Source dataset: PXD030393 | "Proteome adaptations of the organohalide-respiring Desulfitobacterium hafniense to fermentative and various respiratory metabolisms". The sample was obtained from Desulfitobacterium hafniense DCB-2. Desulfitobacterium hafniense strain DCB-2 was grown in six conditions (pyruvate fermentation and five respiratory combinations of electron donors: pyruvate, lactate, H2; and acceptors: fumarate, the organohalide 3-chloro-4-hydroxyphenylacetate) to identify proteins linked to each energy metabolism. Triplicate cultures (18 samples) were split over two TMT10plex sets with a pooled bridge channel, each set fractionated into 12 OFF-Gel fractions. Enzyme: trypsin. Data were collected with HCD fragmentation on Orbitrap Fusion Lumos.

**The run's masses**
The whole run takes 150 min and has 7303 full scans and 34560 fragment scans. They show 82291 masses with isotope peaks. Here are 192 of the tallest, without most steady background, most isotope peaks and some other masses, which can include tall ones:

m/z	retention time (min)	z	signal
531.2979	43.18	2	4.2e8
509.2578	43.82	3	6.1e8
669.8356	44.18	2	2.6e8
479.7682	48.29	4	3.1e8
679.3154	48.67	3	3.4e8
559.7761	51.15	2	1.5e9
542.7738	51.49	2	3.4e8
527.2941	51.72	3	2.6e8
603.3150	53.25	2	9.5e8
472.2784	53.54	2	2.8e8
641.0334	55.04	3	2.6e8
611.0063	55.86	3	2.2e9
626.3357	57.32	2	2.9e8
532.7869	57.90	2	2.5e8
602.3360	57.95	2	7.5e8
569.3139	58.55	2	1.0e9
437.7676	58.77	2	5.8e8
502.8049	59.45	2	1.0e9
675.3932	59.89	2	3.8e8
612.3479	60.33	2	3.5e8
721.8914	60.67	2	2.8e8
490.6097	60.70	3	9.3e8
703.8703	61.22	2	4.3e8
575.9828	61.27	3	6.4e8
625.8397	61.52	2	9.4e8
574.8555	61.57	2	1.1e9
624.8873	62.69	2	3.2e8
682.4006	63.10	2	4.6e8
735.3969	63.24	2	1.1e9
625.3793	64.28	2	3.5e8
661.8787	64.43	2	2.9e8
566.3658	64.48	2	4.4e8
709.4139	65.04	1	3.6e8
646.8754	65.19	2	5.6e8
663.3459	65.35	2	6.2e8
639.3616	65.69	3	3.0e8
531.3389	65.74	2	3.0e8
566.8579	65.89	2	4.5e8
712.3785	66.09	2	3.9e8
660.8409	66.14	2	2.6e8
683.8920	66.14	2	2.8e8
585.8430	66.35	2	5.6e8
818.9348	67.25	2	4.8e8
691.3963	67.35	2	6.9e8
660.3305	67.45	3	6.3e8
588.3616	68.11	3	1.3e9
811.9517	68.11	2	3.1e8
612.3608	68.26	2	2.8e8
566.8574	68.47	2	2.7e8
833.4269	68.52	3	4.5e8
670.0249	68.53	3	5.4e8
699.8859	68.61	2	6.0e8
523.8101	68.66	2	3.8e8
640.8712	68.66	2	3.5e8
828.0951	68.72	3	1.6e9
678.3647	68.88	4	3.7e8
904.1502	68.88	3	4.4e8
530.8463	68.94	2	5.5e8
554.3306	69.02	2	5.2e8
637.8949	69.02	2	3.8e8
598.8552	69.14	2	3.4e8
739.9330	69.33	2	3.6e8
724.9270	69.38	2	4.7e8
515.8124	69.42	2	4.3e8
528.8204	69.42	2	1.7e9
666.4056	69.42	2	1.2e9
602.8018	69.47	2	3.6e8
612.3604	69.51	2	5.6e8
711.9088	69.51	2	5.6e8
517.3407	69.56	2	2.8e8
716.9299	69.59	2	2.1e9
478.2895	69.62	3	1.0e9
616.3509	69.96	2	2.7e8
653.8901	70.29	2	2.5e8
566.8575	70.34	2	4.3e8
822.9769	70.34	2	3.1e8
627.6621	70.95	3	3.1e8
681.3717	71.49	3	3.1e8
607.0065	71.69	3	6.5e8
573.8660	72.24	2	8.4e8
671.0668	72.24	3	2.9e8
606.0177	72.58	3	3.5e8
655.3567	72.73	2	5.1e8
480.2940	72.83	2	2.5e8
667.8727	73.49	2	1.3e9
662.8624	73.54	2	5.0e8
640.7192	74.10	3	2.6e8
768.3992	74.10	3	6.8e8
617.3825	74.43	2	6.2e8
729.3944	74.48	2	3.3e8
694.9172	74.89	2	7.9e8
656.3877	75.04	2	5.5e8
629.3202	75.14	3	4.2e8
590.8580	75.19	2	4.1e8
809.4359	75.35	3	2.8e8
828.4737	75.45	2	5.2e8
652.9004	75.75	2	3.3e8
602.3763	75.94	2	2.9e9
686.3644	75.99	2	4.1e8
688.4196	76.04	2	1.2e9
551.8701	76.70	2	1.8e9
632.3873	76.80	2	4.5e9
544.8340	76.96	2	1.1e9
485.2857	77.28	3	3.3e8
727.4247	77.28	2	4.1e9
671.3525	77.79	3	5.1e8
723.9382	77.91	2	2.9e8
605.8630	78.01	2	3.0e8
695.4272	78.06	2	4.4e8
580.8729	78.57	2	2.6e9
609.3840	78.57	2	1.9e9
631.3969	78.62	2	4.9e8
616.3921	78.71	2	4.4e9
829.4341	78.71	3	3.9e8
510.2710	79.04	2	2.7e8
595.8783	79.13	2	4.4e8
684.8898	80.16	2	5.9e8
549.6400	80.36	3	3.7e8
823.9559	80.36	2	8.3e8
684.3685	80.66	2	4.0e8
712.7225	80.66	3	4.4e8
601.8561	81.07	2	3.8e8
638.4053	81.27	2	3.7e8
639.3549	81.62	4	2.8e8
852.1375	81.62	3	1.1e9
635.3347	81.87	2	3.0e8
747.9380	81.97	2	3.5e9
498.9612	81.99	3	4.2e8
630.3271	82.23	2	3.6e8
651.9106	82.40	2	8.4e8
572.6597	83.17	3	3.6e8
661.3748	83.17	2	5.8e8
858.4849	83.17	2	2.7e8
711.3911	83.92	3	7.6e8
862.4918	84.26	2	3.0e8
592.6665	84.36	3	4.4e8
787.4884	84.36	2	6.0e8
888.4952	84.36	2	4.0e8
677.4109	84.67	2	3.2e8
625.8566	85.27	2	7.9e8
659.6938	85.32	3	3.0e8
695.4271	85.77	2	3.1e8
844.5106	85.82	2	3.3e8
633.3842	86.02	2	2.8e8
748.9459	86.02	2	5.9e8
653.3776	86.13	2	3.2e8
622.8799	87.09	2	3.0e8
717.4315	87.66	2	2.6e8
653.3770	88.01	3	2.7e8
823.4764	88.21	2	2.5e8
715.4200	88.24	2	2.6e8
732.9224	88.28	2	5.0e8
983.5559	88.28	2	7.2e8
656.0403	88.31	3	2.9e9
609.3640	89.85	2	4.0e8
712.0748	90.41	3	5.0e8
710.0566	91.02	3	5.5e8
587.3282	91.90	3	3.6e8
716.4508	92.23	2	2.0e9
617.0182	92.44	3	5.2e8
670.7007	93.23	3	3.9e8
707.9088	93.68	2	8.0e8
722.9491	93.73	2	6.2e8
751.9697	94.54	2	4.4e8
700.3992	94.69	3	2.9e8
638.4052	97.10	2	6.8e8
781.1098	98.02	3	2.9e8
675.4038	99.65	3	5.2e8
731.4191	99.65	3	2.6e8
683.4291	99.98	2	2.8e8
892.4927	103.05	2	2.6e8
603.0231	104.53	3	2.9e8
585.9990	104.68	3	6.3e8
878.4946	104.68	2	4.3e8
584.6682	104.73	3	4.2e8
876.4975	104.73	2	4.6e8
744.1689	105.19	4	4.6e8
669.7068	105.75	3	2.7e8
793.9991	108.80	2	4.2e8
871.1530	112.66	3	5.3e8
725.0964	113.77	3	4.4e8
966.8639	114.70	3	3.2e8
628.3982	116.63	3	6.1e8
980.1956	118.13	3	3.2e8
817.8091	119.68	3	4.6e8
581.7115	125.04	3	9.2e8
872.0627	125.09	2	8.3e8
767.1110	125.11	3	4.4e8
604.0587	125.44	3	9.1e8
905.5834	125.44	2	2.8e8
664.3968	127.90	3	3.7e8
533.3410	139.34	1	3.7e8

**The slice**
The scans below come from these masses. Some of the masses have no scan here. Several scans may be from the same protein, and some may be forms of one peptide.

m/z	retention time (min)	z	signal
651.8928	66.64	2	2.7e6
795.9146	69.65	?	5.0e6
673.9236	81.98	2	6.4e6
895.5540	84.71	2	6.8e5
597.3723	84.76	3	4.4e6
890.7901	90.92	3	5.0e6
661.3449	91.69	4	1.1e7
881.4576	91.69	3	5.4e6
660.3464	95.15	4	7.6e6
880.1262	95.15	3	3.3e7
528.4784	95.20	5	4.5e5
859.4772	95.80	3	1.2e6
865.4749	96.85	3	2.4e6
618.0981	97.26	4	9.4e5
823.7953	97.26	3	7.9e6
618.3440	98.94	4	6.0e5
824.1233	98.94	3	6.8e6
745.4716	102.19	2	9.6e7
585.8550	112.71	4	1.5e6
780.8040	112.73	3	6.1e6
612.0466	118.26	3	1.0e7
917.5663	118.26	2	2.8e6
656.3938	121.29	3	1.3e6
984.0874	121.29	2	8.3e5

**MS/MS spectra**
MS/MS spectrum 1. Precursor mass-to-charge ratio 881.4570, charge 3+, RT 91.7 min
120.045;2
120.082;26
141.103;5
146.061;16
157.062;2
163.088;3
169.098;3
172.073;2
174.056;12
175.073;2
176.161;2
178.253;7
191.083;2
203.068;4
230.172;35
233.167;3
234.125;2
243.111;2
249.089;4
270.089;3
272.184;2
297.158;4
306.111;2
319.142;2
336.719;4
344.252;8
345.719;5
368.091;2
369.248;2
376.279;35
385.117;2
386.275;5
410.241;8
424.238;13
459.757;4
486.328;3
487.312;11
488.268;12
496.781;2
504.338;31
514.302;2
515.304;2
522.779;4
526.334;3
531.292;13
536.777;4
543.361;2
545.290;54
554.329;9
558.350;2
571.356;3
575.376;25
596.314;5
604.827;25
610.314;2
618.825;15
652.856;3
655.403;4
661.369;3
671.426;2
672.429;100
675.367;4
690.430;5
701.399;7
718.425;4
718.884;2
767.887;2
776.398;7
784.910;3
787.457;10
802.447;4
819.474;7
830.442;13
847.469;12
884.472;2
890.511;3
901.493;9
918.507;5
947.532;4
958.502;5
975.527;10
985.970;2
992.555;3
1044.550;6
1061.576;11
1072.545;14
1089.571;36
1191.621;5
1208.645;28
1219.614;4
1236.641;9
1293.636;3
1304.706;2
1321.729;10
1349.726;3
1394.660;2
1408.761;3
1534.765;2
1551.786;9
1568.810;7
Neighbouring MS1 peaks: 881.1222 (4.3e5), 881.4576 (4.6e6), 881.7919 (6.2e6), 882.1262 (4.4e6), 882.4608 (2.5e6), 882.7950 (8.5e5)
Match: (tmt)-RGQFEAGNFLSDW(kyn)NDPAQK(tmt) - probable
Protein: Hydrogenase (NiFe) small subunit HydA (Dhaf_2743, B8FWF7)
Peak assignments:
376.279	y1
504.338	y2
575.376	y3
672.429	y4
336.719	y4²⁺
787.457	y5
901.493	y6
1293.636	y9
386.275	b1
571.356	b3
718.425	b4
847.469	b5
424.238	b5²⁺
918.507	b6
459.757	b6²⁺
975.527	b7
488.268	b7²⁺
1089.571	b8
545.290	b8²⁺
1236.641	b9
618.825	b9²⁺
1349.726	b10
675.367	b10²⁺
718.884	b11²⁺
1551.786	b12
776.398	b12²⁺
985.970	b15²⁺
486.328	y2-H2O
487.312	y2-NH3
558.350	y3-NH3
655.403	y4-NH3
884.472	y6-NH3
554.329	b3-NH3
701.399	b4-NH3
830.442	b5-NH3
958.502	b7-NH3
1072.545	b8-NH3
536.777	b8-NH3²⁺
1219.614	b9-NH3
610.314	b9-NH3²⁺
1534.765	b12-NH3
767.887	b12-NH3²⁺
543.361	a3
690.430	a4
819.474	a5
890.511	a6
947.532	a7
1061.576	a8
1208.645	a9
1321.729	a10
141.103	int PA-CO
169.098	int PA
172.073	int GN
175.073	int SD-CO
203.068	int SD
243.111	int AGN
297.158	int PAQ
306.111	int DW(kyn)
319.142	int GNF
120.082	immonium F
230.172	intact tag

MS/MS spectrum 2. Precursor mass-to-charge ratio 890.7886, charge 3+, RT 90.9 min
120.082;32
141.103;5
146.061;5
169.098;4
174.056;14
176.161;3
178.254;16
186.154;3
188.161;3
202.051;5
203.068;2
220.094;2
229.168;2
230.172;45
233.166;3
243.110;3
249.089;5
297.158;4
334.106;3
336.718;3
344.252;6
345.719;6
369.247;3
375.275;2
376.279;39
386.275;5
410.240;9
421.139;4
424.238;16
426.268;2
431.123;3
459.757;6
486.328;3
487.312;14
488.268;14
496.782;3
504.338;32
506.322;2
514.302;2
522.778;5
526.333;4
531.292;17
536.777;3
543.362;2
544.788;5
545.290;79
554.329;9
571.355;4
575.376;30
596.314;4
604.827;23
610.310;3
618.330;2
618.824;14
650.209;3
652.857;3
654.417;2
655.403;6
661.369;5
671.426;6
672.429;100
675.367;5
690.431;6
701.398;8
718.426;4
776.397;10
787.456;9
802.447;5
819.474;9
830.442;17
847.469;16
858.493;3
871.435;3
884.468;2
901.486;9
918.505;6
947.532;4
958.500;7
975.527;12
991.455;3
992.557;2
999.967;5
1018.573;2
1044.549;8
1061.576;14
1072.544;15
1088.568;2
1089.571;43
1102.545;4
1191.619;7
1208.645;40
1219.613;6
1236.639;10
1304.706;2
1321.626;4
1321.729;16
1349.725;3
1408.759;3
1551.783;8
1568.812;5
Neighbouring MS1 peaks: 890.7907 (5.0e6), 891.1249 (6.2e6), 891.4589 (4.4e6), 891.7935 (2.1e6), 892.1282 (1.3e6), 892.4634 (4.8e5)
Against scan 1, this peptide measures about 27.99 Da heavier. The peaks in common include that scan's b12, b12²⁺, y1, y2, y3, y4, y4²⁺ and y5. Moved by the same mass, divided by the ion's charge: scan 1's b15²⁺ to 999.967, y9 to 1321.626.
Match: (tmt)-RGQFEAGNFLSDW(diox)NDPAQK(tmt) - probable
Protein: Hydrogenase (NiFe) small subunit HydA (Dhaf_2743, B8FWF7)
Peak assignments:
376.279	y1
504.338	y2
575.376	y3
672.429	y4
336.718	y4²⁺
787.456	y5
1321.626	y9
386.275	b1
571.355	b3
718.426	b4
847.469	b5
424.238	b5²⁺
918.505	b6
459.757	b6²⁺
975.527	b7
488.268	b7²⁺
1089.571	b8
545.290	b8²⁺
1236.639	b9
618.824	b9²⁺
1349.725	b10
675.367	b10²⁺
1551.783	b12
776.397	b12²⁺
999.967	b15²⁺
486.328	y2-H2O
487.312	y2-NH3
654.417	y4-H2O
655.403	y4-NH3
884.468	y6-NH3
1102.545	y7-NH3
426.268	b2-NH3
554.329	b3-NH3
701.398	b4-NH3
830.442	b5-NH3
958.500	b7-NH3
1072.544	b8-NH3
536.777	b8-NH3²⁺
1219.613	b9-NH3
610.310	b9-NH3²⁺
991.455	b15-NH3²⁺
543.362	a3
690.431	a4
819.474	a5
947.532	a7
1061.576	a8
1208.645	a9
1321.729	a10
141.103	int PA-CO
169.098	int PA
203.068	int SD
243.110	int AGN
297.158	int PAQ
334.106	int DW(diox)
421.139	int SDW(diox)
120.082	immonium F
230.172	intact tag

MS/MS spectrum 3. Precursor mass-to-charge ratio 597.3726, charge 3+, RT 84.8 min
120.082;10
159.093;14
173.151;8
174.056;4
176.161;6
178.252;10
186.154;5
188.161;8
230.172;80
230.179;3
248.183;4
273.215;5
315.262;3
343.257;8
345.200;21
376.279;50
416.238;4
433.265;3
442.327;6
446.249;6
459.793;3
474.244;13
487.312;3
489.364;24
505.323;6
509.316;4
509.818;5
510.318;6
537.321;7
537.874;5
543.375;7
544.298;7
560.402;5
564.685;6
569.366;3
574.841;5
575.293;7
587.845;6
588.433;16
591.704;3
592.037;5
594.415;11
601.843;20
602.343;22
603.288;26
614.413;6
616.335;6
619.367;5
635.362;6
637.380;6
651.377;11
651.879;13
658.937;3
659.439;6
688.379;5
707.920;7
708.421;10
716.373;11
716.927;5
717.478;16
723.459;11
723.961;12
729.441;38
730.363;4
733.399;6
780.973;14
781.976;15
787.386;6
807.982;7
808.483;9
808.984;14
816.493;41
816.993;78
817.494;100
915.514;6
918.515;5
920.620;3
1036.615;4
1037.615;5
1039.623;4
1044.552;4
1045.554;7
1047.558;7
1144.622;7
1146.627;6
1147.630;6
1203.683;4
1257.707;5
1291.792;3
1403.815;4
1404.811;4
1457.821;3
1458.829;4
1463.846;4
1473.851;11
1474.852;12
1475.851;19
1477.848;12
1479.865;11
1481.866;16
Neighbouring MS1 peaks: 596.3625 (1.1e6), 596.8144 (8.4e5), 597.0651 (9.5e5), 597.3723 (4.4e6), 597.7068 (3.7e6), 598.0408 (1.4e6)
Match: (tmt)-DEELK(tmt)EVLK(tmt) - confident
Protein: Methyl-accepting chemotaxis sensory transducer (Dhaf_4040, B8FT34)
Peak assignments:
376.279	y1
489.364	y2
588.433	y3
717.478	y4
537.874	y5²⁺
594.415	y6²⁺
658.937	y7²⁺
723.459	y8²⁺
345.200	b1
474.244	b2
603.288	b3
716.373	b4
537.321	b5²⁺
601.843	b6²⁺
651.377	b7²⁺
707.920	b8²⁺
446.249	a2
575.293	a3
688.379	a4
729.441	int EELK(tmt)
230.172	intact tag
602.343	b6²⁺+i
651.879	b7²⁺+i
708.421	b8²⁺+i
723.961	y8²⁺+i

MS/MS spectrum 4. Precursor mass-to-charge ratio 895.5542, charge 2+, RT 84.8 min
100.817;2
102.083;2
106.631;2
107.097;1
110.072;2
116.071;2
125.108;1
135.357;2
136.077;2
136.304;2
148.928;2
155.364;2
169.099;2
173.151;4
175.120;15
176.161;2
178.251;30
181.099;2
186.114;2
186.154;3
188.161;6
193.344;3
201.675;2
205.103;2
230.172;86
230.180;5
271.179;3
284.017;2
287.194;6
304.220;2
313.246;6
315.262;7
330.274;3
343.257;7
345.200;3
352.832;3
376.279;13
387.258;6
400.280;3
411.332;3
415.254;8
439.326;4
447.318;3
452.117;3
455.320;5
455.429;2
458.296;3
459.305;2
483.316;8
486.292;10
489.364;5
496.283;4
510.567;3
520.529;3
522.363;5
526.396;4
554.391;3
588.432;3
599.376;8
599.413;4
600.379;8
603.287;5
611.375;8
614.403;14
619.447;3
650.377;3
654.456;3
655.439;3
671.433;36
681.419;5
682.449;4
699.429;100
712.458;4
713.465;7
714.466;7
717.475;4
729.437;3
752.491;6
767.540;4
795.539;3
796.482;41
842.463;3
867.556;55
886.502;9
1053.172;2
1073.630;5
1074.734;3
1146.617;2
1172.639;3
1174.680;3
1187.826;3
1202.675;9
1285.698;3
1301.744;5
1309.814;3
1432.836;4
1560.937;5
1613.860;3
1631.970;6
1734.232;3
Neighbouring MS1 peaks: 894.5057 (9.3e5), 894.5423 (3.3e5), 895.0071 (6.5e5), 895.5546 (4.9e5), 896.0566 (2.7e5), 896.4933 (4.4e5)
Same neutral mass as scan 3, in a different charge state and at about the same time. Recurring here: scan 3's b1, b3, y1, y2, y3 and y4.
Match: (tmt)-DEELK(tmt)EVLK(tmt) - probable
Protein: Methyl-accepting chemotaxis sensory transducer (Dhaf_4040, B8FT34)
Peak assignments:
376.279	y1
489.364	y2
588.432	y3
717.475	y4
1074.734	y5
1187.826	y6
345.200	b1
603.287	b3
1073.630	b5
1202.675	b6
1301.744	b7
1174.680	a6
230.172	intact tag

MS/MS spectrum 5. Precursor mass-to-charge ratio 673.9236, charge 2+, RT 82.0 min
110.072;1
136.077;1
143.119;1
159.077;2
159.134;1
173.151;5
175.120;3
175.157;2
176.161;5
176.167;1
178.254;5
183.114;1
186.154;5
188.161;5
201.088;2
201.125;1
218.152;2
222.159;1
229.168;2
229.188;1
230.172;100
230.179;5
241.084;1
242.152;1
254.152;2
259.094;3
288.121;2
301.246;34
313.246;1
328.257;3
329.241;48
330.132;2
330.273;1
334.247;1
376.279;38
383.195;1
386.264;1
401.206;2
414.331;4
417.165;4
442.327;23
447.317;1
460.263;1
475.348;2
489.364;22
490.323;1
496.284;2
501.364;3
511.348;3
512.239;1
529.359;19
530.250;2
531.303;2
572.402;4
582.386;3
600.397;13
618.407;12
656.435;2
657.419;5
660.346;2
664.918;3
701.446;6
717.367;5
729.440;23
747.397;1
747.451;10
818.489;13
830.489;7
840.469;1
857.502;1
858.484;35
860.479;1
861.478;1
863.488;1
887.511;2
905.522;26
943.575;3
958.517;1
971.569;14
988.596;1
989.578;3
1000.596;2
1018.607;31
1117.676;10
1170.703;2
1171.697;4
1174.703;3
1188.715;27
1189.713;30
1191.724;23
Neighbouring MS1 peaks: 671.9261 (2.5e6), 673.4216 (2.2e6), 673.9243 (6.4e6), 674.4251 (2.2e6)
Match: (tmt)-VLSAEEIK(tmt) - confident
Protein: Redox-active disulfide protein 2 (Dhaf_1221, B8G163)
Peak assignments:
376.279	y1
489.364	y2
618.407	y3
747.451	y4
818.489	y5
905.522	y6
1018.607	y7
329.241	b1
442.327	b2
529.359	b3
600.397	b4
729.440	b5
858.484	b6
971.569	b7
887.511	y6-H2O
1000.596	y7-H2O
511.348	b3-H2O
582.386	b4-H2O
840.469	b6-H2O
301.246	a1
414.331	a2
501.364	a3
572.402	a4
701.446	a5
830.489	a6
943.575	a7
664.918	parent-H2O²⁺
159.077	int SA
183.114	int LS-H2O
201.088	int AE
201.125	int LS
241.084	int EE-H2O
259.094	int EE
288.121	int SAE
330.132	int AEE
401.206	int LSAE
417.165	int SAEE
230.172	intact tag

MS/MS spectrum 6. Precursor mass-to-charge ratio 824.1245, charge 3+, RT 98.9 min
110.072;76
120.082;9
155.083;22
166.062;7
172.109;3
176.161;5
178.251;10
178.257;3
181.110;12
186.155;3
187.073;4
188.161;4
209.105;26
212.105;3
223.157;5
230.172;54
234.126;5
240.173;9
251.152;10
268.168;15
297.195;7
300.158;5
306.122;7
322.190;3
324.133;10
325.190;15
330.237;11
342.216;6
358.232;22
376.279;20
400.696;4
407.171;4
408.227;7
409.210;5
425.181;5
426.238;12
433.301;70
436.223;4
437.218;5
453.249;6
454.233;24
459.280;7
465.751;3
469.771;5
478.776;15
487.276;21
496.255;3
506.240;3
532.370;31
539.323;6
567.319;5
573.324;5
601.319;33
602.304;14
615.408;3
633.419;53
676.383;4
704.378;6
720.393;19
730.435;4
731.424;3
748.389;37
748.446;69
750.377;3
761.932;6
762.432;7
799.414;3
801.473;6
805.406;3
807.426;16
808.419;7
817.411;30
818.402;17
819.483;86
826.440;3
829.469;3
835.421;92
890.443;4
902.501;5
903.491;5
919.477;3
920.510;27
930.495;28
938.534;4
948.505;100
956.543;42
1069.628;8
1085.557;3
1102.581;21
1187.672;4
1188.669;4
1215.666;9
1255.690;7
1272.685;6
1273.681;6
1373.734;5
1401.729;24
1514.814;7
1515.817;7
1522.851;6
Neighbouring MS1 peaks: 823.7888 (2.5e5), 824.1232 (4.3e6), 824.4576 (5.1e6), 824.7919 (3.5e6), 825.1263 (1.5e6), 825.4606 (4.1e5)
Match: (tmt)-QENFSLPGLGQ(deam)IHADTVGK(tmt) - confident
Protein: Hydrogenase (NiFe) small subunit HydA (Dhaf_2743, B8FWF7)
Peak assignments:
376.279	y1
433.301	y2
532.370	y3
633.419	y4
748.446	y5
819.483	y6
956.543	y7
478.776	y7²⁺
1069.628	y8
1255.690	y10
1522.851	y13
761.932	y13²⁺
358.232	b1
487.276	b2
601.319	b3
748.389	b4
835.421	b5
948.505	b6
1102.581	b8
1215.666	b9
1272.685	b10
1401.729	b11
1514.814	b12
826.440	b13²⁺
919.477	b15²⁺
615.408	y4-H2O
730.435	y5-H2O
731.424	y5-NH3
801.473	y6-H2O
938.534	y7-H2O
469.771	y7-H2O²⁺
676.383	y11-NH3²⁺
817.411	b5-H2O
930.495	b6-H2O
1085.557	b8-NH3
330.237	a1
459.280	a2
573.324	a3
720.393	a4
807.426	a5
920.510	a6
1187.672	a9
1373.734	a11
155.083	int PG
181.110	int HA-CO
187.073	int GQ(deam)
209.105	int HA
223.157	int IH-CO
251.152	int IH
268.168	int LPG
300.158	int LGQ(deam)
322.190	int IHA
324.133	int HAD
325.190	int PGLG
425.181	int HADT
437.218	int GQ(deam)IH
454.233	int PGLGQ(deam)
567.319	int PGLGQ(deam)I
110.072	immonium H
120.082	immonium F
230.172	intact tag
762.432	y13²⁺+i
1188.669	a9+i
1273.681	b10+i
1515.817	b12+i

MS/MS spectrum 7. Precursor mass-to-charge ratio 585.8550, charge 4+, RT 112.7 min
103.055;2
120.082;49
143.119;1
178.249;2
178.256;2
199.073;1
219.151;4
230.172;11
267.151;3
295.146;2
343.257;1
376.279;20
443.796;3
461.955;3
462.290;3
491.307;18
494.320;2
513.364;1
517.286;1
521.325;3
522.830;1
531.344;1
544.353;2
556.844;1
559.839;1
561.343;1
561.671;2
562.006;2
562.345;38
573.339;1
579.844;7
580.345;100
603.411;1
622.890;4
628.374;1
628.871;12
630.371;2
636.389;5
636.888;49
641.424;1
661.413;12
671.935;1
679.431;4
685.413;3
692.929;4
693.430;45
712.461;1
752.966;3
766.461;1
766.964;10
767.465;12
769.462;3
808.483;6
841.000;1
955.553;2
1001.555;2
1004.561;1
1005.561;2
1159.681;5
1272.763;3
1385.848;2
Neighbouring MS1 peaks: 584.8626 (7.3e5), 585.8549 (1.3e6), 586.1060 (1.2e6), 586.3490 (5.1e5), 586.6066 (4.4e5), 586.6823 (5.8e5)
Match: (tmt)-LK(tmt)GETGDILFFVADK(tmt) - confident
Protein: Aspartate--tRNA(Asp/Asn) ligase (aspS, B8FQR6)
Peak assignments:
376.279	y1
491.307	y2
562.345	y3
661.413	y4
808.483	y5
955.553	y6
343.257	b1
443.796	b4²⁺
494.320	b5²⁺
522.830	b6²⁺
1159.681	b7
580.345	b7²⁺
1272.763	b8
636.888	b8²⁺
1385.848	b9
693.430	b9²⁺
766.964	b10²⁺
628.374	b8-NH3²⁺
267.151	int FF-CO
295.146	int FF
120.082	immonium F
230.172	intact tag
767.465	b10²⁺+i

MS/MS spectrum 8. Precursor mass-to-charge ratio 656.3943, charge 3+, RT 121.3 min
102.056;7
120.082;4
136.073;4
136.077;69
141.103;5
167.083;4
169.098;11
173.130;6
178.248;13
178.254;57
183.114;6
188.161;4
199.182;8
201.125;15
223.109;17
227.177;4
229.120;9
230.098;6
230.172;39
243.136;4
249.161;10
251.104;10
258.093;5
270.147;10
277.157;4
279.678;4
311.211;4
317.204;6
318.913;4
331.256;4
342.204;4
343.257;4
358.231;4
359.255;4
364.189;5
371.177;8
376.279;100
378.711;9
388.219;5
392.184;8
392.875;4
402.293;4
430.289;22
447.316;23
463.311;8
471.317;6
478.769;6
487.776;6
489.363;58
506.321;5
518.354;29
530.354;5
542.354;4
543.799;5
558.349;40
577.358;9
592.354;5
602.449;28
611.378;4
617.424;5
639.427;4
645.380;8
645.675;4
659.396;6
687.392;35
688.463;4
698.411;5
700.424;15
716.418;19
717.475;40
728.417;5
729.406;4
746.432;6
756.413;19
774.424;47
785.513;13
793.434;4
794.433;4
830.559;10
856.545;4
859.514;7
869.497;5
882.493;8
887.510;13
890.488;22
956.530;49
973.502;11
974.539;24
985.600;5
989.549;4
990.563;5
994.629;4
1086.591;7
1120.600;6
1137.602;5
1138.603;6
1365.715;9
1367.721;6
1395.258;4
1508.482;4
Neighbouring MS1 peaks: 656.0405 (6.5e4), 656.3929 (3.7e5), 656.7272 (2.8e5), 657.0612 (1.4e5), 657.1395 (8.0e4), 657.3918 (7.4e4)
Match: (tmt)-SLQESLSYLDLLK(tmt) - confident
Protein: Aspartyl/glutamyl-tRNA(Asn/Gln) amidotransferase subunit C (gatC, B8FXM4)
Peak assignments:
376.279	y1
489.363	y2
602.449	y3
717.475	y4
830.559	y5
317.204	b1
430.289	b2
558.349	b3
687.392	b4
774.424	b5
887.510	b6
974.539	b7
1137.602	b8
1365.715	b10
359.255	y1-NH3
756.413	b5-H2O
869.497	b6-H2O
956.530	b7-H2O
402.293	a2
530.354	a3
659.396	a4
746.432	a5
859.514	a6
173.130	int SL-CO
183.114	int SL-H2O
199.182	int LL-CO
201.125	int SL
223.109	int SY-CO
227.177	int LL
229.120	int LD
249.161	int YL-CO
251.104	int SY
277.157	int YL
342.204	int LDL
364.189	int LSY
392.184	int YLD
102.056	immonium E
136.077	immonium Y
230.172	intact tag
1138.603	b8+i

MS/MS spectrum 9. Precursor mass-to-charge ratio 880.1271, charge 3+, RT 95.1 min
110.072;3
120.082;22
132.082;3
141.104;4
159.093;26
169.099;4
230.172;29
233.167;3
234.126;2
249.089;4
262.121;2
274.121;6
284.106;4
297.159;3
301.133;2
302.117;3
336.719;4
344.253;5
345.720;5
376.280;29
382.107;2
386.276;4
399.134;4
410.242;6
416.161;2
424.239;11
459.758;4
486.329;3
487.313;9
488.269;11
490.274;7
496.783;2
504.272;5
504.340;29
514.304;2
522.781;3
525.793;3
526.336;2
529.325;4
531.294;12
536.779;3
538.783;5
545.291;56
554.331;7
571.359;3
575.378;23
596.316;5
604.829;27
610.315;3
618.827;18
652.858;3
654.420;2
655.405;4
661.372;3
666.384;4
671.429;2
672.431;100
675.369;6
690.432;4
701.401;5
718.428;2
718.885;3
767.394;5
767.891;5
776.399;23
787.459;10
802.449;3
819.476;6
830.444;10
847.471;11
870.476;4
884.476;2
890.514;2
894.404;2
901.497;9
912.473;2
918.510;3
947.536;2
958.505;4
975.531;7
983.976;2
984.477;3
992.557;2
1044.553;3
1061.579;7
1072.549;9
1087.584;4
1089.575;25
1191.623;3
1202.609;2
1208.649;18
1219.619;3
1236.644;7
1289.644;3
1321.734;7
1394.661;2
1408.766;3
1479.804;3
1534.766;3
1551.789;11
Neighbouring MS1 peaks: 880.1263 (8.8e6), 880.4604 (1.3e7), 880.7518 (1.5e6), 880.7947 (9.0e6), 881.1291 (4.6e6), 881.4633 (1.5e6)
Relative to scan 1, this peptide measures about 3.99 Da lighter. Shared peaks include scan 1's b12²⁺, y1, y2, y3, y4, y4²⁺, y5 and y6. Shifted by that mass, divided by the ion's charge: that scan's b15²⁺ to 983.976, y9 to 1289.644.
Match: (tmt)-RGQFEAGNFLSDWNDPAQK(tmt) - confident
Protein: Hydrogenase (NiFe) small subunit HydA (Dhaf_2743, B8FWF7)
Peak assignments:
376.280	y1
504.340	y2
575.378	y3
672.431	y4
336.719	y4²⁺
787.459	y5
901.497	y6
1087.584	y7
1202.609	y8
1289.644	y9
386.276	b1
571.359	b3
718.428	b4
847.471	b5
424.239	b5²⁺
918.510	b6
459.758	b6²⁺
975.531	b7
488.269	b7²⁺
1089.575	b8
545.291	b8²⁺
1236.644	b9
618.827	b9²⁺
675.369	b10²⁺
718.885	b11²⁺
1551.789	b12
776.399	b12²⁺
983.976	b15²⁺
486.329	y2-H2O
487.313	y2-NH3
654.420	y4-H2O
655.405	y4-NH3
884.476	y6-NH3
554.331	b3-NH3
701.401	b4-NH3
830.444	b5-NH3
958.505	b7-NH3
1072.549	b8-NH3
536.779	b8-NH3²⁺
1219.619	b9-NH3
610.315	b9-NH3²⁺
1534.766	b12-NH3
767.394	b12-H2O²⁺
767.891	b12-NH3²⁺
690.432	a4
819.476	a5
890.514	a6
947.536	a7
1061.579	a8
1208.649	a9
141.104	int PA-CO
169.099	int PA
234.126	int NF-CO
262.121	int NF
274.121	int DW-CO
297.159	int PAQ
301.133	int WN
302.117	int DW
416.161	int DWN
120.082	immonium F
159.093	immonium W
230.172	intact tag
984.477	b15²⁺+i

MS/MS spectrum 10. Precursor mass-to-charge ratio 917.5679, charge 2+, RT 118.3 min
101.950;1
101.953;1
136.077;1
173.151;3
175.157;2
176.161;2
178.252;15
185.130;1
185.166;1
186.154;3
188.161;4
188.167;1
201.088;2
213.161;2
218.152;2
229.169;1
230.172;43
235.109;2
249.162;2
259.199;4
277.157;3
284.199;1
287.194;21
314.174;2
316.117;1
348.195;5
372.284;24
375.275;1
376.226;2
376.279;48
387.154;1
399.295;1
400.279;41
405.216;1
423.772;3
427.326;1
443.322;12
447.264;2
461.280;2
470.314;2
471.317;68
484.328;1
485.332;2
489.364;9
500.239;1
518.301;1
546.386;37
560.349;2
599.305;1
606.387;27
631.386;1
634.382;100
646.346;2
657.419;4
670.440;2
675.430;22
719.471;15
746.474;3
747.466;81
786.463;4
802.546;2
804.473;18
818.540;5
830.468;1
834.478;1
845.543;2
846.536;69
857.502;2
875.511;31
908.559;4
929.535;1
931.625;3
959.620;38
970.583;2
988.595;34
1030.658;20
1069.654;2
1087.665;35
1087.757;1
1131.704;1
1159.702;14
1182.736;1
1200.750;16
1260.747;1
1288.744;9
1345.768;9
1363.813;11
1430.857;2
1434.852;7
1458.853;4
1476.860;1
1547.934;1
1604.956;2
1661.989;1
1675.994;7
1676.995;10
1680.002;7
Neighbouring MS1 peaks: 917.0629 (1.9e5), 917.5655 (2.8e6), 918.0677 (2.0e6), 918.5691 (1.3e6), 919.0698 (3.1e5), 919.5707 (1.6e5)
Match: (tmt)-GLAYIVLAEEGIK(tmt) - confident
Protein: Aspartate--tRNA(Asp/Asn) ligase (aspS, B8FQR6)
Peak assignments:
376.279	y1
489.364	y2
546.386	y3
675.430	y4
804.473	y5
875.511	y6
988.595	y7
1087.665	y8
1200.750	y9
1363.813	y10
1434.852	y11
1547.934	y12
287.194	b1
400.279	b2
471.317	b3
634.382	b4
747.466	b5
846.536	b6
959.620	b7
1030.658	b8
1159.702	b9
1288.744	b10
1345.768	b11
1458.853	b12
657.419	y4-H2O
786.463	y5-H2O
857.502	y6-H2O
970.583	y7-H2O
1069.654	y8-H2O
1182.736	y9-H2O
259.199	a1
372.284	a2
443.322	a3
606.387	a4
719.471	a5
818.540	a6
931.625	a7
1131.704	a9
1260.747	a10
1430.857	a12
908.559	parent-H2O²⁺
185.130	int LA
185.166	int IV-CO
201.088	int AE
213.161	int IV
235.109	int AY
249.162	int YI-CO
277.157	int YI
284.199	int VLA
314.174	int LAE
316.117	int EEG
348.195	int LAY
376.226	int YIV
387.154	int AEEG
447.264	int AYIV
461.280	int LAYI
136.077	immonium Y
230.172	intact tag

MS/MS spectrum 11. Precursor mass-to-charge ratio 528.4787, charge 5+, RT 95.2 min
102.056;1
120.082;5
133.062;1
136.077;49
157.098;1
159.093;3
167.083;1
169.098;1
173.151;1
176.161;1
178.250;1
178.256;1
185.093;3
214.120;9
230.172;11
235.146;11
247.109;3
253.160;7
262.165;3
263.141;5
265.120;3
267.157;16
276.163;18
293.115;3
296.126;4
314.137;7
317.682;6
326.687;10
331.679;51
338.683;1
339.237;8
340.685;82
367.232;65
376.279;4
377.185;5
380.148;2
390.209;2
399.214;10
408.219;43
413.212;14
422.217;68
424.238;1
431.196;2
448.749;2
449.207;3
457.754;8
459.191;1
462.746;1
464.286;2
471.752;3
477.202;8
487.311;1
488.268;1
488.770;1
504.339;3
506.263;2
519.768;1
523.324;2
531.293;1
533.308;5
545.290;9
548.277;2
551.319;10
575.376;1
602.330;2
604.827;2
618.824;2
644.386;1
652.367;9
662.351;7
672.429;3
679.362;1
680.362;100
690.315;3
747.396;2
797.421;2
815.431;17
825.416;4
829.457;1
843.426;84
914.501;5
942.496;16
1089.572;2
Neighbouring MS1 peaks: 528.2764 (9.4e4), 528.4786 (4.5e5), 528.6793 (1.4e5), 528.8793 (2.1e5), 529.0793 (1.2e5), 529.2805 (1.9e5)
The same neutral mass as scan 9, in a different charge state and at about the same time. Recurring here: scan 9's b7²⁺, b8, b8²⁺, b9²⁺, y1, y2, y3 and y4.
Match: (tmt)-RGQFEAGNFLSDWNDPAQK(tmt) - probable
Protein: Hydrogenase (NiFe) small subunit HydA (Dhaf_2743, B8FWF7)
Peak assignments:
376.279	y1
504.339	y2
575.376	y3
672.429	y4
424.238	b5²⁺
488.268	b7²⁺
1089.572	b8
545.290	b8²⁺
618.824	b9²⁺
487.311	y2-NH3
829.457	b5-H2O
102.056	immonium E
120.082	immonium F
159.093	immonium W
230.172	intact tag
488.770	b7²⁺+i

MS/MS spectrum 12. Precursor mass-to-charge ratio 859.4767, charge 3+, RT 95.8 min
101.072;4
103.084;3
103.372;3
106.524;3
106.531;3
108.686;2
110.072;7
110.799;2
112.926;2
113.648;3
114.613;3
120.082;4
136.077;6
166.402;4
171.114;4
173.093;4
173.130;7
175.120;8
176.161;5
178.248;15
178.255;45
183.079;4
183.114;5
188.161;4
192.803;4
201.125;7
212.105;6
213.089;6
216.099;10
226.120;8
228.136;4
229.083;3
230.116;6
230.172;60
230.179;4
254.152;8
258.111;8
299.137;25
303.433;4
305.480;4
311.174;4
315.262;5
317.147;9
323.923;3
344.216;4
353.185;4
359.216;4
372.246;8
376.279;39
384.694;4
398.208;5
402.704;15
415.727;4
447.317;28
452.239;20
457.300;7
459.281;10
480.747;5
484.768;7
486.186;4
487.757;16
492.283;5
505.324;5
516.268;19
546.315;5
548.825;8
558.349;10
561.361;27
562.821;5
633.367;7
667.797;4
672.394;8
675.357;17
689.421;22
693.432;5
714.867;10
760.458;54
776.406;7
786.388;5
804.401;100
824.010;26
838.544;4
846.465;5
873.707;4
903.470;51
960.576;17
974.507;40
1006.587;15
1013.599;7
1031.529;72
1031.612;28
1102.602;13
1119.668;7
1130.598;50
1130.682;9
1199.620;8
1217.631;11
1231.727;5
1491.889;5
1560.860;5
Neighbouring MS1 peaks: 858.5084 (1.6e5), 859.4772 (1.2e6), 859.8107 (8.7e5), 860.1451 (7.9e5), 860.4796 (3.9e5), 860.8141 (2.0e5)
Match: (tmt)-AASSEEVAGVSQTVATVAQNAK(tmt) - confident
Protein: Methyl-accepting chemotaxis sensory transducer (Dhaf_4040, B8FT34)
Peak assignments:
376.279	y1
447.317	y2
561.361	y3
689.421	y4
760.458	y5
960.576	y7
1031.612	y8
1130.682	y9
1231.727	y10
372.246	b2
459.281	b3
546.315	b4
675.357	b5
804.401	b6
903.470	b7
974.507	b8
1031.529	b9
1130.598	b10
1217.631	b11
672.394	y4-NH3
1013.599	y8-H2O
786.388	b6-H2O
1199.620	b11-H2O
776.406	a6
1102.602	a10
171.114	int VA
173.093	int AT
173.130	int TV-CO
183.114	int TV-H2O
201.125	int TV
212.105	int QT-H2O
216.099	int SQ
228.136	int VAG
230.116	int QT
299.137	int SQT-H2O
317.147	int SQT
101.072	immonium Q
230.172	intact tag

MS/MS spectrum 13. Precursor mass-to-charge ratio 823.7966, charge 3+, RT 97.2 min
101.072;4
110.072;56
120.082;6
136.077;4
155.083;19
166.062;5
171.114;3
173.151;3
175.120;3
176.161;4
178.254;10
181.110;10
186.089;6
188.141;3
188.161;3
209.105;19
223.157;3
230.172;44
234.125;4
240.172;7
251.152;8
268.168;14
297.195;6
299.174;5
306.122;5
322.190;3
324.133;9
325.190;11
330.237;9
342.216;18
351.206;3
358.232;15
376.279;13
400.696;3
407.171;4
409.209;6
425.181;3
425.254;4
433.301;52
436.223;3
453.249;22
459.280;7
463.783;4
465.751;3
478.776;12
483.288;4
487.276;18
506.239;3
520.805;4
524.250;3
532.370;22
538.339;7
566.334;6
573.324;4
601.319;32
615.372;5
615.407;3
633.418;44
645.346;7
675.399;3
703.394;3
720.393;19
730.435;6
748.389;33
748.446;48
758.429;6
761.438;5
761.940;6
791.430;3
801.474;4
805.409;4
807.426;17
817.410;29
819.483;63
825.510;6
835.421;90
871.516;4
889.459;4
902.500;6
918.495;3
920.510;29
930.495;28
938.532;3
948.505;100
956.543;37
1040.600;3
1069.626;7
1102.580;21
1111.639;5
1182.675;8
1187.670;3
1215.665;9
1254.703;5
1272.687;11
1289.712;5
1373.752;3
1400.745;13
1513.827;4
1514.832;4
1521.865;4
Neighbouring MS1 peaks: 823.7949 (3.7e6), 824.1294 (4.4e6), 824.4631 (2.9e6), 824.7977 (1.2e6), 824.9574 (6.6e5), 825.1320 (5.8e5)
Against scan 6, this peptide measures about 0.98 Da lighter. Recurring here: scan 6's y2, y3, y4, y5, y6, y7, y7²⁺ and y8. Shifted by that mass, divided by the ion's charge: scan 6's b11 to 1400.745, b12 to 1513.827, y10 to 1254.703, y13 to 1521.865, y13²⁺ to 761.438.
Match: (tmt)-QENFSLPGLGQIHADTVGK(tmt) - confident
Protein: Hydrogenase (NiFe) small subunit HydA (Dhaf_2743, B8FWF7)
Peak assignments:
376.279	y1
433.301	y2
532.370	y3
633.418	y4
748.446	y5
819.483	y6
956.543	y7
478.776	y7²⁺
1069.626	y8
1254.703	y10
1521.865	y13
761.438	y13²⁺
358.232	b1
487.276	b2
601.319	b3
748.389	b4
835.421	b5
948.505	b6
1102.580	b8
1215.665	b9
1272.687	b10
1400.745	b11
1513.827	b12
615.407	y4-H2O
730.435	y5-H2O
801.474	y6-H2O
938.532	y7-H2O
675.399	y11-H2O²⁺
817.410	b5-H2O
930.495	b6-H2O
330.237	a1
459.280	a2
573.324	a3
720.393	a4
807.426	a5
920.510	a6
1187.670	a9
155.083	int PG
171.114	int GL
181.110	int HA-CO
186.089	int GQ
209.105	int HA
223.157	int IH-CO
251.152	int IH
268.168	int LPG
299.174	int LGQ
322.190	int IHA
324.133	int HAD
325.190	int PGLG
425.181	int HADT
453.249	int PGLGQ
566.334	int PGLGQI
101.072	immonium Q
110.072	immonium H
120.082	immonium F
230.172	intact tag
761.940	y13²⁺+i
1514.832	b12+i

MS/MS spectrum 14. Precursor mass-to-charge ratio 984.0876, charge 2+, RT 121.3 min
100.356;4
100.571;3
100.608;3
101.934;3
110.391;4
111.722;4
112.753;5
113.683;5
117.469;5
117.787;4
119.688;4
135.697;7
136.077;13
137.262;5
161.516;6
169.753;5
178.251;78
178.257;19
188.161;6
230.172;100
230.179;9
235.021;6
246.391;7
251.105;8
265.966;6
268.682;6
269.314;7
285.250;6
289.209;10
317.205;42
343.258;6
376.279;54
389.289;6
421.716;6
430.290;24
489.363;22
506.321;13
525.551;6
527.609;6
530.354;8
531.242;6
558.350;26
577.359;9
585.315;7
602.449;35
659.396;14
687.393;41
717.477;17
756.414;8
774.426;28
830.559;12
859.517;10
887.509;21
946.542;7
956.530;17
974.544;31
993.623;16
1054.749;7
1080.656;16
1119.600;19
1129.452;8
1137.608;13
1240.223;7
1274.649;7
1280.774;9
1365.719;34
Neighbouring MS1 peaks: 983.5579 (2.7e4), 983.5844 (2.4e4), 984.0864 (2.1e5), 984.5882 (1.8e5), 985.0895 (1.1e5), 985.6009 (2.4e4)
Same neutral mass as scan 8, at another charge and at about the same time. Shared peaks include scan 8's b7, b8, b10, y1, y2, y3, y4 and y5.
Match: (tmt)-SLQESLSYLDLLK(tmt) - confident
Protein: Aspartyl/glutamyl-tRNA(Asn/Gln) amidotransferase subunit C (gatC, B8FXM4)
Peak assignments:
376.279	y1
489.363	y2
602.449	y3
717.477	y4
830.559	y5
993.623	y6
1080.656	y7
1280.774	y9
317.205	b1
430.290	b2
558.350	b3
687.393	b4
774.426	b5
887.509	b6
974.544	b7
1137.608	b8
1365.719	b10
756.414	b5-H2O
956.530	b7-H2O
1119.600	b8-H2O
289.209	a1
530.354	a3
659.396	a4
859.517	a6
946.542	a7
251.105	int SY
136.077	immonium Y
230.172	intact tag

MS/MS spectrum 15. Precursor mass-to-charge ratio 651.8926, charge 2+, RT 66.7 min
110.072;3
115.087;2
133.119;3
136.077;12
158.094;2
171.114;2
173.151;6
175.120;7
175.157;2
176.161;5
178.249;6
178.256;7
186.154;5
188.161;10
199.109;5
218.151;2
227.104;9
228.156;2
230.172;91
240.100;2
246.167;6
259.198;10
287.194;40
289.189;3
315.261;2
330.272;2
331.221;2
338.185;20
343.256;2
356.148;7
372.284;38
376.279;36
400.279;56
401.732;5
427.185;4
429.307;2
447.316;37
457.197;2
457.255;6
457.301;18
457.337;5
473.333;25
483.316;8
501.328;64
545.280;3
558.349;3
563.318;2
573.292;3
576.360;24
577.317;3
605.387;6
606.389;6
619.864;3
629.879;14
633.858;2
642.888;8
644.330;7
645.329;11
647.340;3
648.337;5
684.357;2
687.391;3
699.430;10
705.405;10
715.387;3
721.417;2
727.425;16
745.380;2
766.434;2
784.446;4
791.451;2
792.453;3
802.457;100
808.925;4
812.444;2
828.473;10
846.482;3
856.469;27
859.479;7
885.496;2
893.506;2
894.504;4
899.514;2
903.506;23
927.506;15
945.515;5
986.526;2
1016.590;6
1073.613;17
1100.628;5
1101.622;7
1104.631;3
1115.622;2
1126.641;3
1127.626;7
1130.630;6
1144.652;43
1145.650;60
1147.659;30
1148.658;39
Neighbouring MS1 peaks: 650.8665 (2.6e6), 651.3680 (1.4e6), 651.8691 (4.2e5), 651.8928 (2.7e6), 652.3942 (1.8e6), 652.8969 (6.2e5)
Match: (tmt)-GLTPEEAK(tmt) - confident
Protein: Aspartate--tRNA(Asp/Asn) ligase (aspS, B8FQR6)
Peak assignments:
376.279	y1
447.316	y2
576.360	y3
705.405	y4
802.457	y5
401.732	y5²⁺
903.506	y6
1016.590	y7
287.194	b1
400.279	b2
501.328	b3
727.425	b5
856.469	b6
927.506	b7
429.307	y2-H2O
558.349	y3-H2O
687.391	y4-H2O
784.446	y5-H2O
885.496	y6-H2O
483.316	b3-H2O
259.198	a1
372.284	a2
473.333	a3
699.430	a5
828.473	a6
899.514	a7
642.888	parent-H2O²⁺
171.114	int TP-CO
199.109	int TP
227.104	int PE
356.148	int PEE
427.185	int PEEA
457.197	int TPEE
230.172	intact tag

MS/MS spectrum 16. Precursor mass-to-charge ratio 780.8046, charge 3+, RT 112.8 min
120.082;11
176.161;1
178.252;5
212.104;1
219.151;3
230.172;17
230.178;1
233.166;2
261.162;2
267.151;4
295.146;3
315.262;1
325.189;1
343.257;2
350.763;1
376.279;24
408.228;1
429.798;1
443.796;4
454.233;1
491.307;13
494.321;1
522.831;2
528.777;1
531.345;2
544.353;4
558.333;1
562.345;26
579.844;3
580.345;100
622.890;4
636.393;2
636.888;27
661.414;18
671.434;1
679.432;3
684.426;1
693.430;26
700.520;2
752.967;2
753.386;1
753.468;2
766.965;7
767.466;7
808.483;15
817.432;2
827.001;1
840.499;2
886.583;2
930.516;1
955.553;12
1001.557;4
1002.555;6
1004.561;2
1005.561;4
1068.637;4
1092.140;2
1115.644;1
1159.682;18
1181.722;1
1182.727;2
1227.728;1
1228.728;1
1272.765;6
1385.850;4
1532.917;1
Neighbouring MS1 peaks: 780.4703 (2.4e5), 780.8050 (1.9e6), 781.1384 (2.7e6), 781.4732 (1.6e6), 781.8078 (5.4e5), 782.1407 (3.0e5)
Same neutral mass as scan 7, in a different charge state and at about the same time. Recurring here: scan 7's b9²⁺, b10²⁺, y1, y2, y3, y4, y5 and y6.
Match: (tmt)-LK(tmt)GETGDILFFVADK(tmt) - confident
Protein: Aspartate--tRNA(Asp/Asn) ligase (aspS, B8FQR6)
Peak assignments:
376.279	y1
491.307	y2
562.345	y3
661.414	y4
808.483	y5
955.553	y6
1068.637	y7
1181.722	y8
343.257	b1
700.520	b2
350.763	b2²⁺
886.583	b4
443.796	b4²⁺
494.321	b5²⁺
522.831	b6²⁺
1159.682	b7
580.345	b7²⁺
1272.765	b8
636.888	b8²⁺
1385.850	b9
693.430	b9²⁺
1532.917	b10
766.965	b10²⁺
840.499	b11²⁺
684.426	b9-H2O²⁺
315.262	a1
233.166	int LF-CO
261.162	int LF
267.151	int FF-CO
295.146	int FF
120.082	immonium F
230.172	intact tag
767.466	b10²⁺+i
1182.727	y8+i

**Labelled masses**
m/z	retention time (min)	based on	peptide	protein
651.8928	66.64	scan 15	(tmt)-GLTPEEAK(tmt)	aspS
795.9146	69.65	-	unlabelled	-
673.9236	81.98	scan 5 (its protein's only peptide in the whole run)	(tmt)-VLSAEEIK(tmt)	Redox-active disulfide protein 2 (B8G163) (rests on one peptide)
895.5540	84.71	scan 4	(tmt)-DEELK(tmt)EVLK(tmt)	Methyl-accepting chemotaxis sensory transducer (B8FT34)
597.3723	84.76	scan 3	(tmt)-DEELK(tmt)EVLK(tmt)	Methyl-accepting chemotaxis sensory transducer (B8FT34)
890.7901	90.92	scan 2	(tmt)-RGQFEAGNFLSDW(diox)NDPAQK(tmt)	Hydrogenase (NiFe) small subunit HydA (B8FWF7)
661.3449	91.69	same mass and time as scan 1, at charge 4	(tmt)-RGQFEAGNFLSDW(kyn)NDPAQK(tmt)	Hydrogenase (NiFe) small subunit HydA (B8FWF7)
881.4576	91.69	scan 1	(tmt)-RGQFEAGNFLSDW(kyn)NDPAQK(tmt)	Hydrogenase (NiFe) small subunit HydA (B8FWF7)
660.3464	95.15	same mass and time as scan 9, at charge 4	(tmt)-RGQFEAGNFLSDWNDPAQK(tmt)	Hydrogenase (NiFe) small subunit HydA (B8FWF7)
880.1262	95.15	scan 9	(tmt)-RGQFEAGNFLSDWNDPAQK(tmt)	Hydrogenase (NiFe) small subunit HydA (B8FWF7)
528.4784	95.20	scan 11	(tmt)-RGQFEAGNFLSDWNDPAQK(tmt)	Hydrogenase (NiFe) small subunit HydA (B8FWF7)
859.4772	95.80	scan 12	(tmt)-AASSEEVAGVSQTVATVAQNAK(tmt)	Methyl-accepting chemotaxis sensory transducer (B8FT34)
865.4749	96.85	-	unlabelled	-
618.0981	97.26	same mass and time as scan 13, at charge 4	(tmt)-QENFSLPGLGQIHADTVGK(tmt)	Hydrogenase (NiFe) small subunit HydA (B8FWF7)
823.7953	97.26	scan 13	(tmt)-QENFSLPGLGQIHADTVGK(tmt)	Hydrogenase (NiFe) small subunit HydA (B8FWF7)
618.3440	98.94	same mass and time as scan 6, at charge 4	(tmt)-QENFSLPGLGQ(deam)IHADTVGK(tmt)	Hydrogenase (NiFe) small subunit HydA (B8FWF7)
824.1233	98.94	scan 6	(tmt)-QENFSLPGLGQ(deam)IHADTVGK(tmt)	Hydrogenase (NiFe) small subunit HydA (B8FWF7)
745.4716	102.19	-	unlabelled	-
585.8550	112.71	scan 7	(tmt)-LK(tmt)GETGDILFFVADK(tmt)	aspS
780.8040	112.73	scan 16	(tmt)-LK(tmt)GETGDILFFVADK(tmt)	aspS
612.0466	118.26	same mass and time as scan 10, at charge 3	(tmt)-GLAYIVLAEEGIK(tmt)	aspS
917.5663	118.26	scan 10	(tmt)-GLAYIVLAEEGIK(tmt)	aspS
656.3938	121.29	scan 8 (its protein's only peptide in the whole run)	(tmt)-SLQESLSYLDLLK(tmt)	gatC (rests on one peptide)
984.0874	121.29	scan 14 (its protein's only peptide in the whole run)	(tmt)-SLQESLSYLDLLK(tmt)	gatC (rests on one peptide)

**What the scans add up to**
- Scans 1, 2, 6, 9, 11 and 13: 2 peptides of Hydrogenase (NiFe) small subunit HydA (Dhaf_2743, B8FWF7). These scans cover residues 236-254 and 310-328 of its 362 residues.
- Scans 3, 4 and 12: 2 peptides of Methyl-accepting chemotaxis sensory transducer (Dhaf_4040, B8FT34). These scans cover residues 117-125 and 146-167 of its 285 residues.
- Scans 7, 10, 15 and 16: 3 peptides of Aspartate--tRNA(Asp/Asn) ligase (aspS, B8FQR6). These scans cover residues 353-365, 384-398 and 505-512 of its 592 residues.